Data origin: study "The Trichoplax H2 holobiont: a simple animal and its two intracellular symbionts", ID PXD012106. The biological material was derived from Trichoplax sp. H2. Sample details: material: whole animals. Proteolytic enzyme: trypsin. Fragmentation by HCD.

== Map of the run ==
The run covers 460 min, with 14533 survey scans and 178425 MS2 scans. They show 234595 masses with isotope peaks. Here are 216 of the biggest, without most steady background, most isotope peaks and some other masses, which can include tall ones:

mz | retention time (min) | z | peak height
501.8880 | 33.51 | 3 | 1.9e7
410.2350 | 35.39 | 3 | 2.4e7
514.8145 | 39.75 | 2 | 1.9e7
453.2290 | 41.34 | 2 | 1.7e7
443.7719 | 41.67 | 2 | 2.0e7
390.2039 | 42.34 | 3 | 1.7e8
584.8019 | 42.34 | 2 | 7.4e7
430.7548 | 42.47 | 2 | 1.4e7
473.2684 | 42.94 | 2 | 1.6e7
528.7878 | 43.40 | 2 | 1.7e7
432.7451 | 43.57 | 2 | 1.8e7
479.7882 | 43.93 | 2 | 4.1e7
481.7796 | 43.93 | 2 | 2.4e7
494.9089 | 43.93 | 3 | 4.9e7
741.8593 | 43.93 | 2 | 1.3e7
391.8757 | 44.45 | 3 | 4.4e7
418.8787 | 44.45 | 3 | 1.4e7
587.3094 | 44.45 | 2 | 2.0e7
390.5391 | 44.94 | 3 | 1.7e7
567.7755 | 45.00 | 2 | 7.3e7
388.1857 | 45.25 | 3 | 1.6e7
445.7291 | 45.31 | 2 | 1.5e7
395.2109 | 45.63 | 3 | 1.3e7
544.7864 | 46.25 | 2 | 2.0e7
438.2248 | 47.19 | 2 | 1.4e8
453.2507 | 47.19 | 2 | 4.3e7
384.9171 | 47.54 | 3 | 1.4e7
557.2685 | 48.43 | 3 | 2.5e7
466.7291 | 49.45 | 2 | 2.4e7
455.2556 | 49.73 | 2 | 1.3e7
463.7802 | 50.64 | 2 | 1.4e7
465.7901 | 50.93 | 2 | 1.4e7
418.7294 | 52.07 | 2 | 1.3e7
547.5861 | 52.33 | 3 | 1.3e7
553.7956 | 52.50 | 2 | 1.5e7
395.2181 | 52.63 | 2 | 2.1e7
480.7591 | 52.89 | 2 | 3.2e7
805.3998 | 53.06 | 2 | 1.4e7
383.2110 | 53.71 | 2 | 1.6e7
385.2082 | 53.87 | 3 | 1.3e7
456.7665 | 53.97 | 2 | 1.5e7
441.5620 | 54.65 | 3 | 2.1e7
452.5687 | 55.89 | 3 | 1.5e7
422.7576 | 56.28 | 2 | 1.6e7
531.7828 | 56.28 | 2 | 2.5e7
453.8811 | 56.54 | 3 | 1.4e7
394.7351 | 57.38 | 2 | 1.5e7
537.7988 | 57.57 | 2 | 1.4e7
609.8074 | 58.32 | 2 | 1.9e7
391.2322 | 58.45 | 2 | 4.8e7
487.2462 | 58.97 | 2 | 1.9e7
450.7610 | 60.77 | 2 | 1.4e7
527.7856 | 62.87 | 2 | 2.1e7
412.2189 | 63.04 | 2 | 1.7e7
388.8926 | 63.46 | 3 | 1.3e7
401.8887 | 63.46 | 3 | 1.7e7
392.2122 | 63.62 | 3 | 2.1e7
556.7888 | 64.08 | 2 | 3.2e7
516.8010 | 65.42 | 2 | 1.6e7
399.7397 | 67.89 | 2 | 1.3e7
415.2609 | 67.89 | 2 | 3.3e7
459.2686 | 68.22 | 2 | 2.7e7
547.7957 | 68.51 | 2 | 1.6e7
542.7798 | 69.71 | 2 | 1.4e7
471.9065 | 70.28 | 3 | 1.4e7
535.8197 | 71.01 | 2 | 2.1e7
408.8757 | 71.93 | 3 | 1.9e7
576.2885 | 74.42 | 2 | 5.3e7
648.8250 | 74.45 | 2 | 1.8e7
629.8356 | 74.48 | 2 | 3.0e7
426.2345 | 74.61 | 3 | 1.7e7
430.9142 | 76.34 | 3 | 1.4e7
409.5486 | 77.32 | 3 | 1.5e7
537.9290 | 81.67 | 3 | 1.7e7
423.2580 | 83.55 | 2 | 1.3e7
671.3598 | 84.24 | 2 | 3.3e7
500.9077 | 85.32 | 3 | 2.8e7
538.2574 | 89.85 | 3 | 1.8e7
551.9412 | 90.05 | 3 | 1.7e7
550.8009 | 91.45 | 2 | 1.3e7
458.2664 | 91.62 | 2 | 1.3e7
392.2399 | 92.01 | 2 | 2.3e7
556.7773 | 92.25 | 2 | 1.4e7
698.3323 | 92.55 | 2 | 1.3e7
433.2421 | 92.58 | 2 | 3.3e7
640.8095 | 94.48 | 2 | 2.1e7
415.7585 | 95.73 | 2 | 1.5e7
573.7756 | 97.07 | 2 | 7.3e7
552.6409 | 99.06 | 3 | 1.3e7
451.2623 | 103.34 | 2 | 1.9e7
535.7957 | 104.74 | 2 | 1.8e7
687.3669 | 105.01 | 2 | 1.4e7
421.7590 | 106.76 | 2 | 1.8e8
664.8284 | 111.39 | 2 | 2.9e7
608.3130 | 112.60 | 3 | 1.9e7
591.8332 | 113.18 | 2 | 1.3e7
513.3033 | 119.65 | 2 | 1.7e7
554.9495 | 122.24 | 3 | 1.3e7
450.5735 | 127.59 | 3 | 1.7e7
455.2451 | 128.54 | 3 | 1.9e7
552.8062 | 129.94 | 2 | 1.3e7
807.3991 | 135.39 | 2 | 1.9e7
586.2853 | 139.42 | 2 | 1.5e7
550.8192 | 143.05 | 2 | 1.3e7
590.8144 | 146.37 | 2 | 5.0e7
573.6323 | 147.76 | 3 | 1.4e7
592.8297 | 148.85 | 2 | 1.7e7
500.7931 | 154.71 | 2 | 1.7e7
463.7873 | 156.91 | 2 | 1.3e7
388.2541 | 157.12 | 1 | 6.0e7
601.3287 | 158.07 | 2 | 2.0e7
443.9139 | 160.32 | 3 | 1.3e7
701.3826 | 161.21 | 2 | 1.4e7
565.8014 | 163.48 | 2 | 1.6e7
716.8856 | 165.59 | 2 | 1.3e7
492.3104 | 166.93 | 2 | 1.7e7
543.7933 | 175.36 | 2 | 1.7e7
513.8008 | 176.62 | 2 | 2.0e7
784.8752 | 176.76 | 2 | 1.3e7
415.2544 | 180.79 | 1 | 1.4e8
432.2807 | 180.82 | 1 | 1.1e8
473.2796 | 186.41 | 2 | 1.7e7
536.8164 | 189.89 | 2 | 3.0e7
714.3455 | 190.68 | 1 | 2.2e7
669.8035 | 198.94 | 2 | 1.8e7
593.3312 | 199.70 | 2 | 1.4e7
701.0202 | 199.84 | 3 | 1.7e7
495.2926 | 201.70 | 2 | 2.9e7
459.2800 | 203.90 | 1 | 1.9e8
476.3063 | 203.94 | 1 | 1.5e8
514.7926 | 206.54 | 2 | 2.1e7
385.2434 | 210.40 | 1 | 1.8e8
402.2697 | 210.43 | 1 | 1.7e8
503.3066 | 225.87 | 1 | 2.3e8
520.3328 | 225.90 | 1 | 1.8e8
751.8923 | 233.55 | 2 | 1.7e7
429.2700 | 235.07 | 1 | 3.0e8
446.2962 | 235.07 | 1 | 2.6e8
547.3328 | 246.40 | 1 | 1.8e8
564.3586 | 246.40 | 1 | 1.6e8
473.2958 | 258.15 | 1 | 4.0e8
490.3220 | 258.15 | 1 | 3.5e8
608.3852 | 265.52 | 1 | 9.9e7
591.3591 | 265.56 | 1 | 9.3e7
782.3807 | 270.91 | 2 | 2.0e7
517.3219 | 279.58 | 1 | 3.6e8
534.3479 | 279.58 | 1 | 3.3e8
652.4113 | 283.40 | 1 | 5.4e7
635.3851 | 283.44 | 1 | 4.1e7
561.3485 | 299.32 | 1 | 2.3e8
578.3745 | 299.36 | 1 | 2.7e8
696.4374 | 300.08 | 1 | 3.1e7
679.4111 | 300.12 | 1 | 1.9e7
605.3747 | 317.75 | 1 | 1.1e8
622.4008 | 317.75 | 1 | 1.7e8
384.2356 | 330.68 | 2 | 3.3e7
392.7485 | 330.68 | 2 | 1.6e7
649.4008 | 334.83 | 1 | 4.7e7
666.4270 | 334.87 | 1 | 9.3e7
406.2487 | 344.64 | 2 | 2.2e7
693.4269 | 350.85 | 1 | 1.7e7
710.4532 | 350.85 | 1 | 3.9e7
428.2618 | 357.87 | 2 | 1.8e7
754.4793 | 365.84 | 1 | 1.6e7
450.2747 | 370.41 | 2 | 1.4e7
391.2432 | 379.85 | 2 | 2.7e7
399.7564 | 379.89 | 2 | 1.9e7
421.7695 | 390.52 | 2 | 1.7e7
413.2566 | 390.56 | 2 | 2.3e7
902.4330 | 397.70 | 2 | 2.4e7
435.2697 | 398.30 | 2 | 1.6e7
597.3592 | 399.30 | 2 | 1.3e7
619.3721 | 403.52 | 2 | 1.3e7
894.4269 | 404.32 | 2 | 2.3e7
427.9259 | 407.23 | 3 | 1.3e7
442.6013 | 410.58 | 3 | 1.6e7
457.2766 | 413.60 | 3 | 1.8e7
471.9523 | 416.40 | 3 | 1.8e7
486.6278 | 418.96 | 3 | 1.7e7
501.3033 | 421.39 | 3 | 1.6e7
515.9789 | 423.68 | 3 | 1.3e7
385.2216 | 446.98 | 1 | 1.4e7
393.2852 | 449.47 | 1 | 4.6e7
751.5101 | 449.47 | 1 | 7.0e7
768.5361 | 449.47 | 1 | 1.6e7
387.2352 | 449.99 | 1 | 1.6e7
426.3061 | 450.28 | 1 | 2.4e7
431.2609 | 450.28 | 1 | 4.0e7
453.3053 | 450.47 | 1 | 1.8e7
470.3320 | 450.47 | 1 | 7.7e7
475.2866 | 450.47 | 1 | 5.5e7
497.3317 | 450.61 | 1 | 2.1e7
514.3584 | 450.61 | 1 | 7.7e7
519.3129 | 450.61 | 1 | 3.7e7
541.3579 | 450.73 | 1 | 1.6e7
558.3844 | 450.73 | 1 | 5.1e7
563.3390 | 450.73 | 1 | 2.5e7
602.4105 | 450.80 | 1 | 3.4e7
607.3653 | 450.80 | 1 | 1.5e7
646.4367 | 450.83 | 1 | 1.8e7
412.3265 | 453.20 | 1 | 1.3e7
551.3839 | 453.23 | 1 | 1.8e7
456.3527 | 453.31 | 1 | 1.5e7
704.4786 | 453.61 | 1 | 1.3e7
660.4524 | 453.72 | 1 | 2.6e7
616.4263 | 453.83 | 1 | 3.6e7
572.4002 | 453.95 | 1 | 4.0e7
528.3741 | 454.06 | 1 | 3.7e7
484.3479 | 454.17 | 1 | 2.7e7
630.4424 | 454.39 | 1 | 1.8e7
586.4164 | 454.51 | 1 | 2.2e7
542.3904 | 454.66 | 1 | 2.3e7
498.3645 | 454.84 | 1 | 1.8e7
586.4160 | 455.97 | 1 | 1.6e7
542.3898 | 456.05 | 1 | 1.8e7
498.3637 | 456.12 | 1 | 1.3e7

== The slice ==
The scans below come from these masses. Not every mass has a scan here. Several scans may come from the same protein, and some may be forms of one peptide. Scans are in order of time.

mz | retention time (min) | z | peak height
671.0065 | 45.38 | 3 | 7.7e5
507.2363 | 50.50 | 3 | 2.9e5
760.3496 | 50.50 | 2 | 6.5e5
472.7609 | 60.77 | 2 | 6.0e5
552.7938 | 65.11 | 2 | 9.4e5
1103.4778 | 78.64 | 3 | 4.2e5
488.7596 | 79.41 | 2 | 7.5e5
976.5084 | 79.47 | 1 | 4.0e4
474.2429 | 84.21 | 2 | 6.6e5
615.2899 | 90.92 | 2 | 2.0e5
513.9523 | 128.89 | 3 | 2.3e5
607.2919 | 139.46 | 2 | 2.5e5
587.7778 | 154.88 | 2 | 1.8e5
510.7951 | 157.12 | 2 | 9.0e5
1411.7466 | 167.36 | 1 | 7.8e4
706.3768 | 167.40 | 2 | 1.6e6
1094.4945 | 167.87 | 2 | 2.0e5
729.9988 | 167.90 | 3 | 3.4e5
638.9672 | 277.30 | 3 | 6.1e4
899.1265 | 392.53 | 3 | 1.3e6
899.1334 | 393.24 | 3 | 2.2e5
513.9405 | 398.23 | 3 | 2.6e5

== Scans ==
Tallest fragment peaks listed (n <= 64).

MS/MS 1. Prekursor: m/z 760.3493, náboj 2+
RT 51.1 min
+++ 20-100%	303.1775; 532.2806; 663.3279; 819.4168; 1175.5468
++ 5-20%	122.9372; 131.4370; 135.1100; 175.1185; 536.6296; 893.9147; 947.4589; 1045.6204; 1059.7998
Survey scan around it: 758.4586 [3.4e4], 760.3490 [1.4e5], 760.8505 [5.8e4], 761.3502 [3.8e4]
Fragment ions: y1+ at 175.1185; y2+ at 303.1775; y4+ at 532.2806; y5+ at 663.3279; y7+ at 819.4168; y8+ at 947.4589; y10+ at 1175.5468
Likeliest peptide: DTQNNQGVMTQQR
ID confidence: 0.99
Runners-up: none in contention
Protein: Aminopeptidase (TRIADDRAFT_63982, B3S0G5, Trichoplax adhaerens)

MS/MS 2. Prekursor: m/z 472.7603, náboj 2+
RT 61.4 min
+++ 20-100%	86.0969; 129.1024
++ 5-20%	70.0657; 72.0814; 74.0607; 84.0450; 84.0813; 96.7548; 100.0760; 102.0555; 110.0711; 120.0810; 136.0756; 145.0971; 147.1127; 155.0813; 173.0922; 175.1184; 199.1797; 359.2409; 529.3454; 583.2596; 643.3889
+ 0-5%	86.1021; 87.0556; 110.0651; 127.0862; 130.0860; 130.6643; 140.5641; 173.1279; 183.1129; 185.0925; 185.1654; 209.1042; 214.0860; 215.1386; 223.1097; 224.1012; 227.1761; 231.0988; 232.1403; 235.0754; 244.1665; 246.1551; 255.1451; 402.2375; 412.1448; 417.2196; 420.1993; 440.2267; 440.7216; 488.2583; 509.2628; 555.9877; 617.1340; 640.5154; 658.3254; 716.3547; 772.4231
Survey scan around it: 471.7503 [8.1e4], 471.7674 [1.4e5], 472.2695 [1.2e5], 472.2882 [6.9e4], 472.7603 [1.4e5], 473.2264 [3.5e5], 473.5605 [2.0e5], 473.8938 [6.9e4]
Fragment ions: imm. T at 74.0607; imm. E-H2O at 84.0450; imm. L/I at 86.0969; imm. N at 87.0556; imm. E at 102.0555; a2+ at 145.0971; b2-H2O+ at 155.0813; b2+ at 173.0922; y1+ at 175.1184; internal II-CO at 199.1797; internal II at 227.1761; internal TE at 231.0988; y2+ at 246.1551; y3+ at 359.2409; y5+ at 529.3454; y6+ at 643.3889; y7+ at 772.4231
Likeliest peptide: ATENGIIAR
ID confidence: 0.99
Runners-up: none in contention
Protein: Aminopeptidase (TRIADDRAFT_63982, B3S0G5, Trichoplax adhaerens)

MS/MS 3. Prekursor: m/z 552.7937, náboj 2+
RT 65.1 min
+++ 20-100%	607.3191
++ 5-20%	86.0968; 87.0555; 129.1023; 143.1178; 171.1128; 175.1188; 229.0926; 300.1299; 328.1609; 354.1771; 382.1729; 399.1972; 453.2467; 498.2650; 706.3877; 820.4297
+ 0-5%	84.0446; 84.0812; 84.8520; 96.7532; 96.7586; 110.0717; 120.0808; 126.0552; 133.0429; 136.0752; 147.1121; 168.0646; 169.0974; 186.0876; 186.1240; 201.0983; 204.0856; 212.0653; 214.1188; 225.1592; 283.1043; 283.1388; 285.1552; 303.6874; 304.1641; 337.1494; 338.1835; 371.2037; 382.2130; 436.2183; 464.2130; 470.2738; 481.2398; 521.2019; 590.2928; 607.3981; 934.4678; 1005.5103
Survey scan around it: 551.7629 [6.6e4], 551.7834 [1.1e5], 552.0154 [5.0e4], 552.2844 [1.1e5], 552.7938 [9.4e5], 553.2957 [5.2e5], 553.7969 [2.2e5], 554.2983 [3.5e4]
Fragment ions: imm. N at 87.0555; imm. Y at 136.0752; a2+ at 143.1178; internal PA at 169.0974; b2+ at 171.1128; y1+ at 175.1188; internal AN at 186.0876; internal NV-CO at 186.1240; internal NN-CO at 201.0983; internal NV at 214.1188; internal NN at 229.0926; b3+ at 285.1552; internal ANN at 300.1299; y5++ at 304.1641; internal NNV at 328.1609; y2+ at 338.1835; a4+ at 371.2037; b4-NH3+ at 382.1729; b4+ at 399.1972; a5+ at 470.2738; b5-NH3+ at 481.2398; b5+ at 498.2650; y5-NH3+ at 590.2928; y5+ at 607.3191; y6+ at 706.3877; y7+ at 820.4297; y8+ at 934.4678; y9+ at 1005.5103
Likeliest peptide: VANNVPATYR
ID confidence: 0.99
Runners-up: none in contention
Protein: Aminopeptidase (TRIADDRAFT_63982, B3S0G5, Trichoplax adhaerens)

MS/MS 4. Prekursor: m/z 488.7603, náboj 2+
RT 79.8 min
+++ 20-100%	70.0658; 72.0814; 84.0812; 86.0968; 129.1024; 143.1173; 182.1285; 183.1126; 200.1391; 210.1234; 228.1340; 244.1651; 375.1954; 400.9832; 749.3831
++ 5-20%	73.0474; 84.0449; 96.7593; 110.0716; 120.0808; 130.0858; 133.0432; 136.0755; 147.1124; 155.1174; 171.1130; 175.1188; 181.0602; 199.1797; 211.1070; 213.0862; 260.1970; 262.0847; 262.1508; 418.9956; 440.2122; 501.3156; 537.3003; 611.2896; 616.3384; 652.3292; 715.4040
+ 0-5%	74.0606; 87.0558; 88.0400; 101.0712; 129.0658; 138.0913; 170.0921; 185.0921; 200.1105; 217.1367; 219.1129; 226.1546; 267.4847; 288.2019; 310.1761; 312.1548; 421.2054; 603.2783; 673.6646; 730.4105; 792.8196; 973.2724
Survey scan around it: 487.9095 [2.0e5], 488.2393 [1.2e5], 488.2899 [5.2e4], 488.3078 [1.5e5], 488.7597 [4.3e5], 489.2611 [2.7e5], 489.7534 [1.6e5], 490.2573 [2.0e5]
Fragment ions: imm. P at 70.0658; imm. V at 72.0814; imm. Q-NH3 at 84.0449; imm. K-NH3 at 84.0812; imm. D at 88.0400; a1+ at 101.0712; y1-H2O+ at 129.1024; y1-NH3+ at 130.0858; imm. Y at 136.0755; y1+ at 147.1124; internal PD-CO at 185.0921; a2+ at 200.1391; b2-H2O+ at 210.1234; b2-NH3+ at 211.1070; internal PD at 213.0862; b2+ at 228.1340; y2+ at 310.1761; internal VPD at 312.1548; y6++ at 375.1954; y3-NH3+ at 421.2054; b4+ at 440.2122; y4+ at 537.3003; internal PDVQY at 603.2783; y5+ at 652.3292; y6+ at 749.3831
Likeliest peptide: QVPDVQYK
ID confidence: 0.98
Runners-up: none in contention
Protein: Aminopeptidase (TRIADDRAFT_63982, B3S0G5, Trichoplax adhaerens)

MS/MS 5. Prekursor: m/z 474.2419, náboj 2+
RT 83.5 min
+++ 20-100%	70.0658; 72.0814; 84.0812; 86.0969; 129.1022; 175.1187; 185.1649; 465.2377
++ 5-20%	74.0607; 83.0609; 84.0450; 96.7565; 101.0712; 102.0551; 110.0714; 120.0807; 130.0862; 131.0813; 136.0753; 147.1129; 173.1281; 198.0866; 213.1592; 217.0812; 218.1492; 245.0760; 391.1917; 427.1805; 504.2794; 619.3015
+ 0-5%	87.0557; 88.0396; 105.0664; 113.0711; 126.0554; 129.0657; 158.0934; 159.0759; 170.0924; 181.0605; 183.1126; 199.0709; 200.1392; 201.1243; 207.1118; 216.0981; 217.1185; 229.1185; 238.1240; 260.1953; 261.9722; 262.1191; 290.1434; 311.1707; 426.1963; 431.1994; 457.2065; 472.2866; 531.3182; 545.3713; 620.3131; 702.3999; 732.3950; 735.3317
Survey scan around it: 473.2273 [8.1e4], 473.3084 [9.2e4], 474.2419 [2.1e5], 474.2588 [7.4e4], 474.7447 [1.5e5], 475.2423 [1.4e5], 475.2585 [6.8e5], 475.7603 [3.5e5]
Fragment ions: imm. T at 74.0607; imm. Q-NH3 at 84.0450; imm. L/I at 86.0969; imm. D at 88.0396; a1+ at 101.0712; y1-NH3+ at 158.0934; internal SL-CO at 173.1281; y1+ at 175.1187; internal SL-H2O at 183.1126; b2-H2O+ at 198.0866; b2-NH3+ at 199.0709; internal SL at 201.1243; b2+ at 216.0981; internal TD at 217.0812; internal LD at 229.1185; y2+ at 290.1434; b3-H2O+ at 311.1707; y3+ at 391.1917; b4-H2O+ at 426.1963; b4-NH3+ at 427.1805; parent-H2O++ at 465.2377; y4+ at 504.2794; y5+ at 619.3015; y6+ at 732.3950
Likeliest peptide: QSLDITDR
ID confidence: 0.99
Runners-up: none in contention
Protein: Aminopeptidase (TRIADDRAFT_63982, B3S0G5, Trichoplax adhaerens)

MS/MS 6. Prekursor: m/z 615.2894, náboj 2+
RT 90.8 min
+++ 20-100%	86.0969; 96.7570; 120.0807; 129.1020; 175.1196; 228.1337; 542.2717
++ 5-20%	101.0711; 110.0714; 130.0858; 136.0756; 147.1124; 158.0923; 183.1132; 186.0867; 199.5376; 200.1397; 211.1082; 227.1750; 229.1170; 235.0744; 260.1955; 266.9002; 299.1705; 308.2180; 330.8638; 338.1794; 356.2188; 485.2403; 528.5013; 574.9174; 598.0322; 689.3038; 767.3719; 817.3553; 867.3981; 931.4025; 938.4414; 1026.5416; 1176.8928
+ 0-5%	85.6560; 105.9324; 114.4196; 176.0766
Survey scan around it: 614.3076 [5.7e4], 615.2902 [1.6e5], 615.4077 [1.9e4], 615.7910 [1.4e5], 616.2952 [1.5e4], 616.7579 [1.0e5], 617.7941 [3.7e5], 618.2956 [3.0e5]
Fragment ions: imm. L/I at 86.0969; imm. Q at 101.0711; imm. F at 120.0807; imm. Y at 136.0756; y1-NH3+ at 158.0923; y1+ at 175.1196; internal NA at 186.0867; a2+ at 200.1397; b2-NH3+ at 211.1082; b2+ at 228.1337; b3+ at 299.1705; y2+ at 338.1794; y4+ at 542.2717; y5+ at 689.3038; y6+ at 817.3553; y7+ at 931.4025; y8-CH4SO+ at 938.4414
Likeliest peptide: LNANQM(ox)GFYR
ID confidence: 0.99
Runners-up: none in contention
Protein: Aminopeptidase (TRIADDRAFT_63982, B3S0G5, Trichoplax adhaerens)

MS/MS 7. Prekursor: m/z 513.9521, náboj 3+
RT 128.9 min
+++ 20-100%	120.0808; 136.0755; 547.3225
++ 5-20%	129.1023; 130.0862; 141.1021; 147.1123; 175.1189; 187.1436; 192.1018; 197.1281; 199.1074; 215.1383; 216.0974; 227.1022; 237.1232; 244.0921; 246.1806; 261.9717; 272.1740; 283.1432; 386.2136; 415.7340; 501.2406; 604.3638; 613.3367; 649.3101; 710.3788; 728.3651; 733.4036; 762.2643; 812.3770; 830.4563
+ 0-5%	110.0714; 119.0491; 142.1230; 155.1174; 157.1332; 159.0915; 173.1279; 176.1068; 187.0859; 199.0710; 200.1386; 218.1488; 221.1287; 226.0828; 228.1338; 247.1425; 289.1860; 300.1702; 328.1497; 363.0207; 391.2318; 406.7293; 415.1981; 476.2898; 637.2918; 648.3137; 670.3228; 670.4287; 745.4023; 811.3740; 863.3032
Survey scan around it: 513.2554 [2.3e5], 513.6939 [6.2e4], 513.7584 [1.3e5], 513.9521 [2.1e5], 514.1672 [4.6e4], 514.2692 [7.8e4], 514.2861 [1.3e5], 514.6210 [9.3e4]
Fragment ions: y1-H2O+ at 129.1023; y1-NH3+ at 130.0862; imm. Y at 136.0755; y1+ at 147.1123; internal TL-CO at 187.1436; internal TL-H2O at 197.1281; internal PE-CO at 199.1074; y2-H2O+ at 200.1386; internal TL at 215.1383; y2+ at 218.1488; internal PE at 227.1022; y3+ at 289.1860; internal PET at 328.1497; y8-H2O++ at 406.7293; y8++ at 415.7340; b4+ at 476.2898; b5+ at 547.3225; y6+ at 604.3638; b6+ at 710.3788; y7+ at 733.4036; y8+ at 830.4563
Likeliest peptide: KYIAAYPETTLAAK
ID confidence: 0.99
Runners-up: none in contention
Protein: Aminopeptidase (TRIADDRAFT_63982, B3S0G5, Trichoplax adhaerens)

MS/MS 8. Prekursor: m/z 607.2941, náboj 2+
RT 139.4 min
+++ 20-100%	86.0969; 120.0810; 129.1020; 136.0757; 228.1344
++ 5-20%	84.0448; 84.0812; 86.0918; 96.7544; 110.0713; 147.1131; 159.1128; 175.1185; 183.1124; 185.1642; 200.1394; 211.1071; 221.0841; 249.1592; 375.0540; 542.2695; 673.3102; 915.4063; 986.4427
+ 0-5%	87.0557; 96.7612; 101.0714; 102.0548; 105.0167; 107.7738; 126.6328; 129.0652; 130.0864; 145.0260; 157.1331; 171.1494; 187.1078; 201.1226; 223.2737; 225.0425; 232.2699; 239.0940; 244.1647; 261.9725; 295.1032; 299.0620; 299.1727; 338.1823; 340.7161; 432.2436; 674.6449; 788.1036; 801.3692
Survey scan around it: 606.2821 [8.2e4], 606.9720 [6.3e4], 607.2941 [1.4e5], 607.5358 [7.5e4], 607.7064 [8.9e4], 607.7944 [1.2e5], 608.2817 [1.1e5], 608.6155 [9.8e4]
Relative to scan 6, the neutral mass is about 15.99 Da lighter. The peaks in common include that scan's b2+, b3+, y1+, y2+ and y4+. Moved by the same mass: scan 6's y5+ to 673.3102, y6+ to 801.3692, y7+ to 915.4063.
Fragment ions: imm. Q-NH3 at 84.0448; imm. L/I at 86.0969; imm. N at 87.0557; imm. Q at 101.0714; imm. F at 120.0810; imm. Y at 136.0757; y1+ at 175.1185; a2+ at 200.1394; b2-NH3+ at 211.1071; b2+ at 228.1344; b3+ at 299.1727; y2+ at 338.1823; y4+ at 542.2695; y5+ at 673.3102; y6+ at 801.3692; y7+ at 915.4063; y8+ at 986.4427
Likeliest peptide: LNANQMGFYR
ID confidence: 0.99
Runners-up: none in contention
Protein: Aminopeptidase (TRIADDRAFT_63982, B3S0G5, Trichoplax adhaerens)

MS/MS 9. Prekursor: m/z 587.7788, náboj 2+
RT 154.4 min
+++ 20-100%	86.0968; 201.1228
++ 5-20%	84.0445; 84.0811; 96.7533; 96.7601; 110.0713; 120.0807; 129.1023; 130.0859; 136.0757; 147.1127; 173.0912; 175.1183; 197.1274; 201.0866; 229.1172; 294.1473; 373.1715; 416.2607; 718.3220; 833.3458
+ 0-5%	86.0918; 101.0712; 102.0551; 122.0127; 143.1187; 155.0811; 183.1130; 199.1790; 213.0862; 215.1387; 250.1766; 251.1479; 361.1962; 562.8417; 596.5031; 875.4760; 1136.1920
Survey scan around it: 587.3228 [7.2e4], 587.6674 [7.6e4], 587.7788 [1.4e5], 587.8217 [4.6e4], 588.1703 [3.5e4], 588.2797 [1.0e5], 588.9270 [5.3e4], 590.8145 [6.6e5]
Fragment ions: imm. E-H2O at 84.0445; imm. L/I at 86.0968; imm. E at 102.0551; y1+ at 175.1183; a2+ at 201.1228; b2+ at 229.1172; y2+ at 361.1962; y6+ at 718.3220; y7+ at 833.3458
Likeliest peptide: LDIDGNGEWR
ID confidence: 0.98
Runners-up: none in contention
Protein: L-type lectin-like domain-containing protein (TRIADDRAFT_28425, B3S302, Trichoplax adhaerens)

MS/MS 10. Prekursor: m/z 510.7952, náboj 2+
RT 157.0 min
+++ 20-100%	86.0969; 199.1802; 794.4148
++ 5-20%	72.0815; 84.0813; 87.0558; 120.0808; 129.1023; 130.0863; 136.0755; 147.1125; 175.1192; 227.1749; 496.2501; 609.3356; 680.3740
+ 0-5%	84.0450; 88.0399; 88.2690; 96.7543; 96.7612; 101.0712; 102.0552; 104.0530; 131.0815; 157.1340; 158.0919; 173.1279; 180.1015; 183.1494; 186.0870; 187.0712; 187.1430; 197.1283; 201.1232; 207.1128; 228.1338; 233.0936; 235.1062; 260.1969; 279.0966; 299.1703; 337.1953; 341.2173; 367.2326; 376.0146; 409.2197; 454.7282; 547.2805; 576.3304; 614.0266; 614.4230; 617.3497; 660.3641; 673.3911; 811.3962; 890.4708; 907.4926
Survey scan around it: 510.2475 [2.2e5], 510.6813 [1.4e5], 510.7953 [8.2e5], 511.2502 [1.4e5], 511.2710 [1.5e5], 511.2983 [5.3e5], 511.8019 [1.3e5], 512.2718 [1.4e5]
Fragment ions: imm. L/I at 86.0969; imm. N at 87.0558; imm. Y at 136.0755; y1-NH3+ at 158.0919; internal LS-CO at 173.1279; y1+ at 175.1192; internal NA at 186.0870; a2+ at 199.1802; internal LS at 201.1232; internal YA-CO at 207.1128; b2+ at 227.1749; internal LN at 228.1338; internal YA at 235.1062; internal LNA at 299.1703; b3+ at 341.2173; y3+ at 409.2197; y4+ at 496.2501; y5+ at 609.3356; y6+ at 680.3740; y7+ at 794.4148; y8-NH3+ at 890.4708; y8+ at 907.4926
Likeliest peptide: ILNALSYAR
ID confidence: 0.99
Runners-up: none in contention
Protein: Aminopeptidase (TRIADDRAFT_63982, B3S0G5, Trichoplax adhaerens)

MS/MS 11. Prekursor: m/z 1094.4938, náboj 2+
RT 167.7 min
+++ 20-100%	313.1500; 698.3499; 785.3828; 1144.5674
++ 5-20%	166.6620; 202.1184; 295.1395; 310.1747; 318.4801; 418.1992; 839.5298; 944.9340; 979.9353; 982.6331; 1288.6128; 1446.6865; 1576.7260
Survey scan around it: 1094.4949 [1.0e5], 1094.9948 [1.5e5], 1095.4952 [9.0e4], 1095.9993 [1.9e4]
Fragment ions: internal PSQ-H2O at 295.1395; y2+ at 310.1747; internal PSQ at 313.1500; y5+ at 698.3499; y6+ at 785.3828; y9+ at 1144.5674; y11+ at 1288.6128; y13+ at 1446.6865
Likeliest peptide: DANPSQEGTGSPYVSPYQYK
ID confidence: 0.90
Runners-up: none in contention
Protein: Aminopeptidase (TRIADDRAFT_63982, B3S0G5, Trichoplax adhaerens)

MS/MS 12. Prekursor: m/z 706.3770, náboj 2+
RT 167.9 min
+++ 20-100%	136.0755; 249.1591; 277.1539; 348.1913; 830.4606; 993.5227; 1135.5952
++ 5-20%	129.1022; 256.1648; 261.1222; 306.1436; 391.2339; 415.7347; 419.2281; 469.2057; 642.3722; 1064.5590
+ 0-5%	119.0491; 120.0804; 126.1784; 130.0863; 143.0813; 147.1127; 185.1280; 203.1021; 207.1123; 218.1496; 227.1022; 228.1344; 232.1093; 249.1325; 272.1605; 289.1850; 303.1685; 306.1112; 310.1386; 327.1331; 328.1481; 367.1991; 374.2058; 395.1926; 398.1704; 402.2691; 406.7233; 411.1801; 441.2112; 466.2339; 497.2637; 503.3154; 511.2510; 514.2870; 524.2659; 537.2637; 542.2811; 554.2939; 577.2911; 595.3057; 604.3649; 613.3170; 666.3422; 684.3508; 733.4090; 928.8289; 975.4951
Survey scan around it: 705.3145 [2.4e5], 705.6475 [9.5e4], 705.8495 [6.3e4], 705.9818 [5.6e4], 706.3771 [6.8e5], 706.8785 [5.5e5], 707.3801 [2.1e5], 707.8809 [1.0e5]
Against scan 7, this peptide measures about 128.10 Da lighter. Shared peaks include that scan's y1+, y2+, y3+, y6+, y7+, y8+ and y8++. Shifted by that mass: scan 7's b4+ to 348.1913 (b3+ here), b5+ to 419.2281 (b4+ here).
Fragment ions: y1-H2O+ at 129.1022; y1-NH3+ at 130.0863; imm. Y at 136.0755; internal AA at 143.0813; y1+ at 147.1127; internal IA at 185.1280; internal TT at 203.1021; y2+ at 218.1496; internal PE at 227.1022; a2+ at 249.1591; internal IAA at 256.1648; internal YP at 261.1222; y3-NH3+ at 272.1605; b2+ at 277.1539; y3+ at 289.1850; internal AAY at 306.1436; internal PET-H2O at 310.1386; internal PET at 328.1481; b3+ at 348.1913; a4+ at 391.2339; y4+ at 402.2691; y8++ at 415.7347; b4+ at 419.2281; y9++ at 497.2637; y5+ at 503.3154; y10-NH3++ at 524.2659; internal PETTL at 542.2811; y6+ at 604.3649; internal PETTLA at 613.3170; y7+ at 733.4090; y8+ at 830.4606; y9+ at 993.5227; y10+ at 1064.5590; y11+ at 1135.5952
Likeliest peptide: YIAAYPETTLAAK
ID confidence: 0.99
Runners-up: none in contention
Protein: Aminopeptidase (TRIADDRAFT_63982, B3S0G5, Trichoplax adhaerens)

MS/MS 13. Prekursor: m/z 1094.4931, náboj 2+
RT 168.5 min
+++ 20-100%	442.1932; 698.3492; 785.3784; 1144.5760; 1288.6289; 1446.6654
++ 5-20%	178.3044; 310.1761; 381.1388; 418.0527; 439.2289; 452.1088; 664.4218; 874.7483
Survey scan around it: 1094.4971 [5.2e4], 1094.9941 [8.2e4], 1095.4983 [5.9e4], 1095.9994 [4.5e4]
Same precursor as scan 11. Recurring here: scan 11's y2+, y5+, y6+, y9+, y11+ and y13+.
Fragment ions: y2+ at 310.1761; b4-NH3+ at 381.1388; internal PSQE at 442.1932; y5+ at 698.3492; y6+ at 785.3784; y9+ at 1144.5760; y11+ at 1288.6289; y13+ at 1446.6654
Likeliest peptide: DANPSQEGTGSPYVSPYQYK
ID confidence: 0.90
Runners-up: none in contention
Protein: Aminopeptidase (TRIADDRAFT_63982, B3S0G5, Trichoplax adhaerens)

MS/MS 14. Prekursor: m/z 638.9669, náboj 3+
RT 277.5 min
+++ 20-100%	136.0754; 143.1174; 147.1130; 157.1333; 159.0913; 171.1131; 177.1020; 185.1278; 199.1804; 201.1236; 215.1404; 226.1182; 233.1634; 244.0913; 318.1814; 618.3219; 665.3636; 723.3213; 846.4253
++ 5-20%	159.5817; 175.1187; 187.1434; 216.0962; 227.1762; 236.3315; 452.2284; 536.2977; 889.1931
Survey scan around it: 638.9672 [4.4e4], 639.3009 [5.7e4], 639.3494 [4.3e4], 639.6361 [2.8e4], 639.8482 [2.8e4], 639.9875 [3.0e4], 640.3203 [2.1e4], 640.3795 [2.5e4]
Fragment ions: -
Likeliest peptide: no confident match

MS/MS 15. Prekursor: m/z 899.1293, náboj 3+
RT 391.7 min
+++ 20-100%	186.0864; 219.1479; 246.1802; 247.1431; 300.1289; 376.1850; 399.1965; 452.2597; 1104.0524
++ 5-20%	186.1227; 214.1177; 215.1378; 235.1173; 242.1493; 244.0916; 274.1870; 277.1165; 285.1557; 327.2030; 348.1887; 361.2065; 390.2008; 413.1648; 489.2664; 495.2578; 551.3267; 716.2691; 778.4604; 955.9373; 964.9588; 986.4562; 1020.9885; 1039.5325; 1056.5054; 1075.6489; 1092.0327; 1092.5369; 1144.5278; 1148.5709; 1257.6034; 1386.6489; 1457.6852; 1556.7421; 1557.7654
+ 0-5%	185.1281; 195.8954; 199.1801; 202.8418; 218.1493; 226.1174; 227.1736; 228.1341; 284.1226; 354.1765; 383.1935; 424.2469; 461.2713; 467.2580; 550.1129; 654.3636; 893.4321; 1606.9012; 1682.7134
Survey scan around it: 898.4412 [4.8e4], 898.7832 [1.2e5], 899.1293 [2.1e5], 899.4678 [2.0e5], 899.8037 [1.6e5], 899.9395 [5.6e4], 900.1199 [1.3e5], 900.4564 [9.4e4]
Fragment ions: internal AL at 185.1281; internal LL-CO at 199.1801; y2+ at 218.1493; a2+ at 219.1479; internal LL at 227.1736; internal LN at 228.1341; internal PH at 235.1173; b2+ at 247.1431; internal FE at 277.1165; internal PAD at 284.1226; internal NLV at 327.2030; a3+ at 348.1887; b3+ at 376.1850; internal FEL at 390.2008; internal PADE at 413.1648; y4+ at 452.2597; a4+ at 461.2713; b4+ at 489.2664; y5+ at 551.3267; y7+ at 778.4604; y10+ at 1075.6489; y21++ at 1104.0524; b13-H2O+ at 1386.6489; y15+ at 1606.9012
Likeliest peptide: VFELPADETSDISDTALLNLVPHAK
ID confidence: 0.90
Runners-up: none in contention
Protein: L-type lectin-like domain-containing protein (TRIADDRAFT_28425, B3S302, Trichoplax adhaerens)
Probable co-eluting peptide: NANVLAALQDGAVAELGTHDELMDVK, charge 3, m/z 898.78; its peaks: b2+ at 186.0864; y2+ at 246.1802; b3+ at 300.1289; y3+ at 361.2065; b4+ at 399.1965; y8+ at 986.4562; y10+ at 1144.5278; y11+ at 1257.6034; y13+ at 1457.6852

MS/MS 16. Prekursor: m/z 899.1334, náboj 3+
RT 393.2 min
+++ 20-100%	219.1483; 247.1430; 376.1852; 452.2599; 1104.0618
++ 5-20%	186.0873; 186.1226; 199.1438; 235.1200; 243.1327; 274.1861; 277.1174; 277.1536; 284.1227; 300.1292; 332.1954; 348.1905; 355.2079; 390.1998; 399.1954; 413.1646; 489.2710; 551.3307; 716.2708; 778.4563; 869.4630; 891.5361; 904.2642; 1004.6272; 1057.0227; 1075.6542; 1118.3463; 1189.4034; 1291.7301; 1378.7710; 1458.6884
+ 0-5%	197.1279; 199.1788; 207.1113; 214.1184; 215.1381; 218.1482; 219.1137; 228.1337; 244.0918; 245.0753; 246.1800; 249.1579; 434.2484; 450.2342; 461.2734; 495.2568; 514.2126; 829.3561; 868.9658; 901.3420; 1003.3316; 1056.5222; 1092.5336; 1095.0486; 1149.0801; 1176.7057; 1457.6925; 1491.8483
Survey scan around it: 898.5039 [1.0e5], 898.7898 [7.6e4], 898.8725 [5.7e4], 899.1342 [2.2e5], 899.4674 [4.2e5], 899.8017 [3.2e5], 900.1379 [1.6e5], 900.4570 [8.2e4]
The same precursor as scan 15, but 2 min later. Recurring here: that scan's b3+, b4+, y2+, y4+, y5+, y7+, y10+ and y21++.
Fragment ions: internal VP at 197.1279; internal EL-CO at 215.1381; y2+ at 218.1482; a2+ at 219.1483; internal LN at 228.1337; internal PH at 235.1200; internal EL at 243.1327; internal DE at 245.0753; b2+ at 247.1430; internal FE at 277.1174; internal PAD at 284.1227; a3+ at 348.1905; y3+ at 355.2079; b3+ at 376.1852; internal FEL at 390.1998; internal PADE at 413.1646; y4-H2O+ at 434.2484; y4+ at 452.2599; a4+ at 461.2734; b4+ at 489.2710; internal PADET at 514.2126; y5+ at 551.3307; y7+ at 778.4563; y8+ at 891.5361; y9+ at 1004.6272; y10+ at 1075.6542; y21-H2O++ at 1095.0486; y21++ at 1104.0618; y11+ at 1176.7057; y12+ at 1291.7301; y13+ at 1378.7710; y14+ at 1491.8483
Likeliest peptide: VFELPADETSDISDTALLNLVPHAK
ID confidence: 0.99
Runners-up: none in contention
Protein: L-type lectin-like domain-containing protein (TRIADDRAFT_28425, B3S302, Trichoplax adhaerens)

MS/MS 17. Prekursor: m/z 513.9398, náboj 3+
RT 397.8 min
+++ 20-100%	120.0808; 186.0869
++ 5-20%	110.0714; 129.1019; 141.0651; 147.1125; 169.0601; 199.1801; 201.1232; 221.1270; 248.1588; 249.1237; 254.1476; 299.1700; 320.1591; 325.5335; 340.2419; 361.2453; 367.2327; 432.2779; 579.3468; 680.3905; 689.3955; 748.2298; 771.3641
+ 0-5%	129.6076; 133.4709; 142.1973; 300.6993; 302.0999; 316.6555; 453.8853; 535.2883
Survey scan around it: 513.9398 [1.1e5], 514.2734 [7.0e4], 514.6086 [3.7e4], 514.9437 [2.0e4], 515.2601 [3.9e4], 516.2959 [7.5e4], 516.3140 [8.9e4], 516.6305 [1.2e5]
Fragment ions: imm. F at 120.0808; y1-H2O+ at 129.1019; y1+ at 147.1125; b2-NH3+ at 169.0601; b2+ at 186.0869; internal FT-CO at 221.1270; y2+ at 248.1588; internal FT at 249.1237; b3+ at 299.1700; internal AFT at 320.1591; y3+ at 361.2453; y4+ at 432.2779; y5+ at 579.3468; y6+ at 680.3905
Likeliest peptide: ANLLDDAFTFALTK
ID confidence: 0.99
Runners-up: none in contention
Protein: Aminopeptidase (TRIADDRAFT_63982, B3S0G5, Trichoplax adhaerens)

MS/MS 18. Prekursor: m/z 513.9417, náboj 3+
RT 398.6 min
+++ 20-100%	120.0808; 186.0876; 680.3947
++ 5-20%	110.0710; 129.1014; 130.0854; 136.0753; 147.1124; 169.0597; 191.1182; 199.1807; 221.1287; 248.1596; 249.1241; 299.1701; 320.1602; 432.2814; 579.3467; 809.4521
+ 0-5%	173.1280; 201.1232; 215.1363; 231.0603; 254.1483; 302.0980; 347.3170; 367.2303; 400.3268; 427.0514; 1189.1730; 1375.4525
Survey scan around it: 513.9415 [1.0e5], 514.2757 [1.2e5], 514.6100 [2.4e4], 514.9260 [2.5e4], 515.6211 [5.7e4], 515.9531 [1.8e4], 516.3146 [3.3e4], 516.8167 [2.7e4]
The same precursor as scan 17. Recurring here: that scan's b2+, b3+, y1+, y2+, y4+, y5+ and y6+.
Fragment ions: imm. F at 120.0808; y1-H2O+ at 129.1014; y1-NH3+ at 130.0854; y1+ at 147.1124; b2-NH3+ at 169.0597; b2+ at 186.0876; internal LT at 215.1363; internal FT-CO at 221.1287; internal DD at 231.0603; y2+ at 248.1596; internal FT at 249.1241; b3+ at 299.1701; internal DDA at 302.0980; internal AFT at 320.1602; y4+ at 432.2814; y5+ at 579.3467; y6+ at 680.3947; y7-H2O+ at 809.4521
Likeliest peptide: ANLLDDAFTFALTK
ID confidence: 0.99
Runners-up: none in contention
Protein: Aminopeptidase (TRIADDRAFT_63982, B3S0G5, Trichoplax adhaerens)

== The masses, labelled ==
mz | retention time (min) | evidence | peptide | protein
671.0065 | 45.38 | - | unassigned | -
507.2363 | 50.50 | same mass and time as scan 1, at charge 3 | DTQNNQGVMTQQR | Aminopeptidase (B3S0G5)
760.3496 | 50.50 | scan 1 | DTQNNQGVMTQQR | Aminopeptidase (B3S0G5)
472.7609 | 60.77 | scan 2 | ATENGIIAR | Aminopeptidase (B3S0G5)
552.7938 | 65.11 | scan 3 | VANNVPATYR | Aminopeptidase (B3S0G5)
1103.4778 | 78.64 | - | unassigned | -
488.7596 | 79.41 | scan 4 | QVPDVQYK | Aminopeptidase (B3S0G5)
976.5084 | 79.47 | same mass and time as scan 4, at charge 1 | QVPDVQYK | Aminopeptidase (B3S0G5)
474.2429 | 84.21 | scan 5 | QSLDITDR | Aminopeptidase (B3S0G5)
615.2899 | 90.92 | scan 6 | LNANQM(ox)GFYR | Aminopeptidase (B3S0G5)
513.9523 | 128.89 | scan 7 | KYIAAYPETTLAAK | Aminopeptidase (B3S0G5)
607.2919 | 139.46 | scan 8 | LNANQMGFYR | Aminopeptidase (B3S0G5)
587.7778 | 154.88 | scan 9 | LDIDGNGEWR | L-type lectin-like domain-containing protein (B3S302)
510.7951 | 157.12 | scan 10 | ILNALSYAR | Aminopeptidase (B3S0G5)
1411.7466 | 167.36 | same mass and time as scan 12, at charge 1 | YIAAYPETTLAAK | Aminopeptidase (B3S0G5)
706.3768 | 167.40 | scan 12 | YIAAYPETTLAAK | Aminopeptidase (B3S0G5)
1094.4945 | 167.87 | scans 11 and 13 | DANPSQEGTGSPYVSPYQYK | Aminopeptidase (B3S0G5)
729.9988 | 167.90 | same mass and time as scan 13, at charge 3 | DANPSQEGTGSPYVSPYQYK | Aminopeptidase (B3S0G5)
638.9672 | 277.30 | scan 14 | unassigned | -
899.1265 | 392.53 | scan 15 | VFELPADETSDISDTALLNLVPHAK | L-type lectin-like domain-containing protein (B3S302)
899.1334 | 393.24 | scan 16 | VFELPADETSDISDTALLNLVPHAK | L-type lectin-like domain-containing protein (B3S302)
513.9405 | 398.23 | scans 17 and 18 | ANLLDDAFTFALTK | Aminopeptidase (B3S0G5)

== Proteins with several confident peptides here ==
- Scans 1, 2, 3, 4, 5, 6, 7, 8, 10, 11, 12, 13, 17 and 18: 11 peptides of Aminopeptidase (TRIADDRAFT_63982, B3S0G5, Trichoplax adhaerens). These scans cover residues 5-12, 568-580, 586-605, 644-653, 681-694, 800-809, 834-841, 844-852 and 932-954 of its 976 residues.
- Scans 9, 15 and 16: 2 peptides of L-type lectin-like domain-containing protein (TRIADDRAFT_28425, B3S302, Trichoplax adhaerens). These scans cover residues 207-216 and 252-276 of its 327 residues.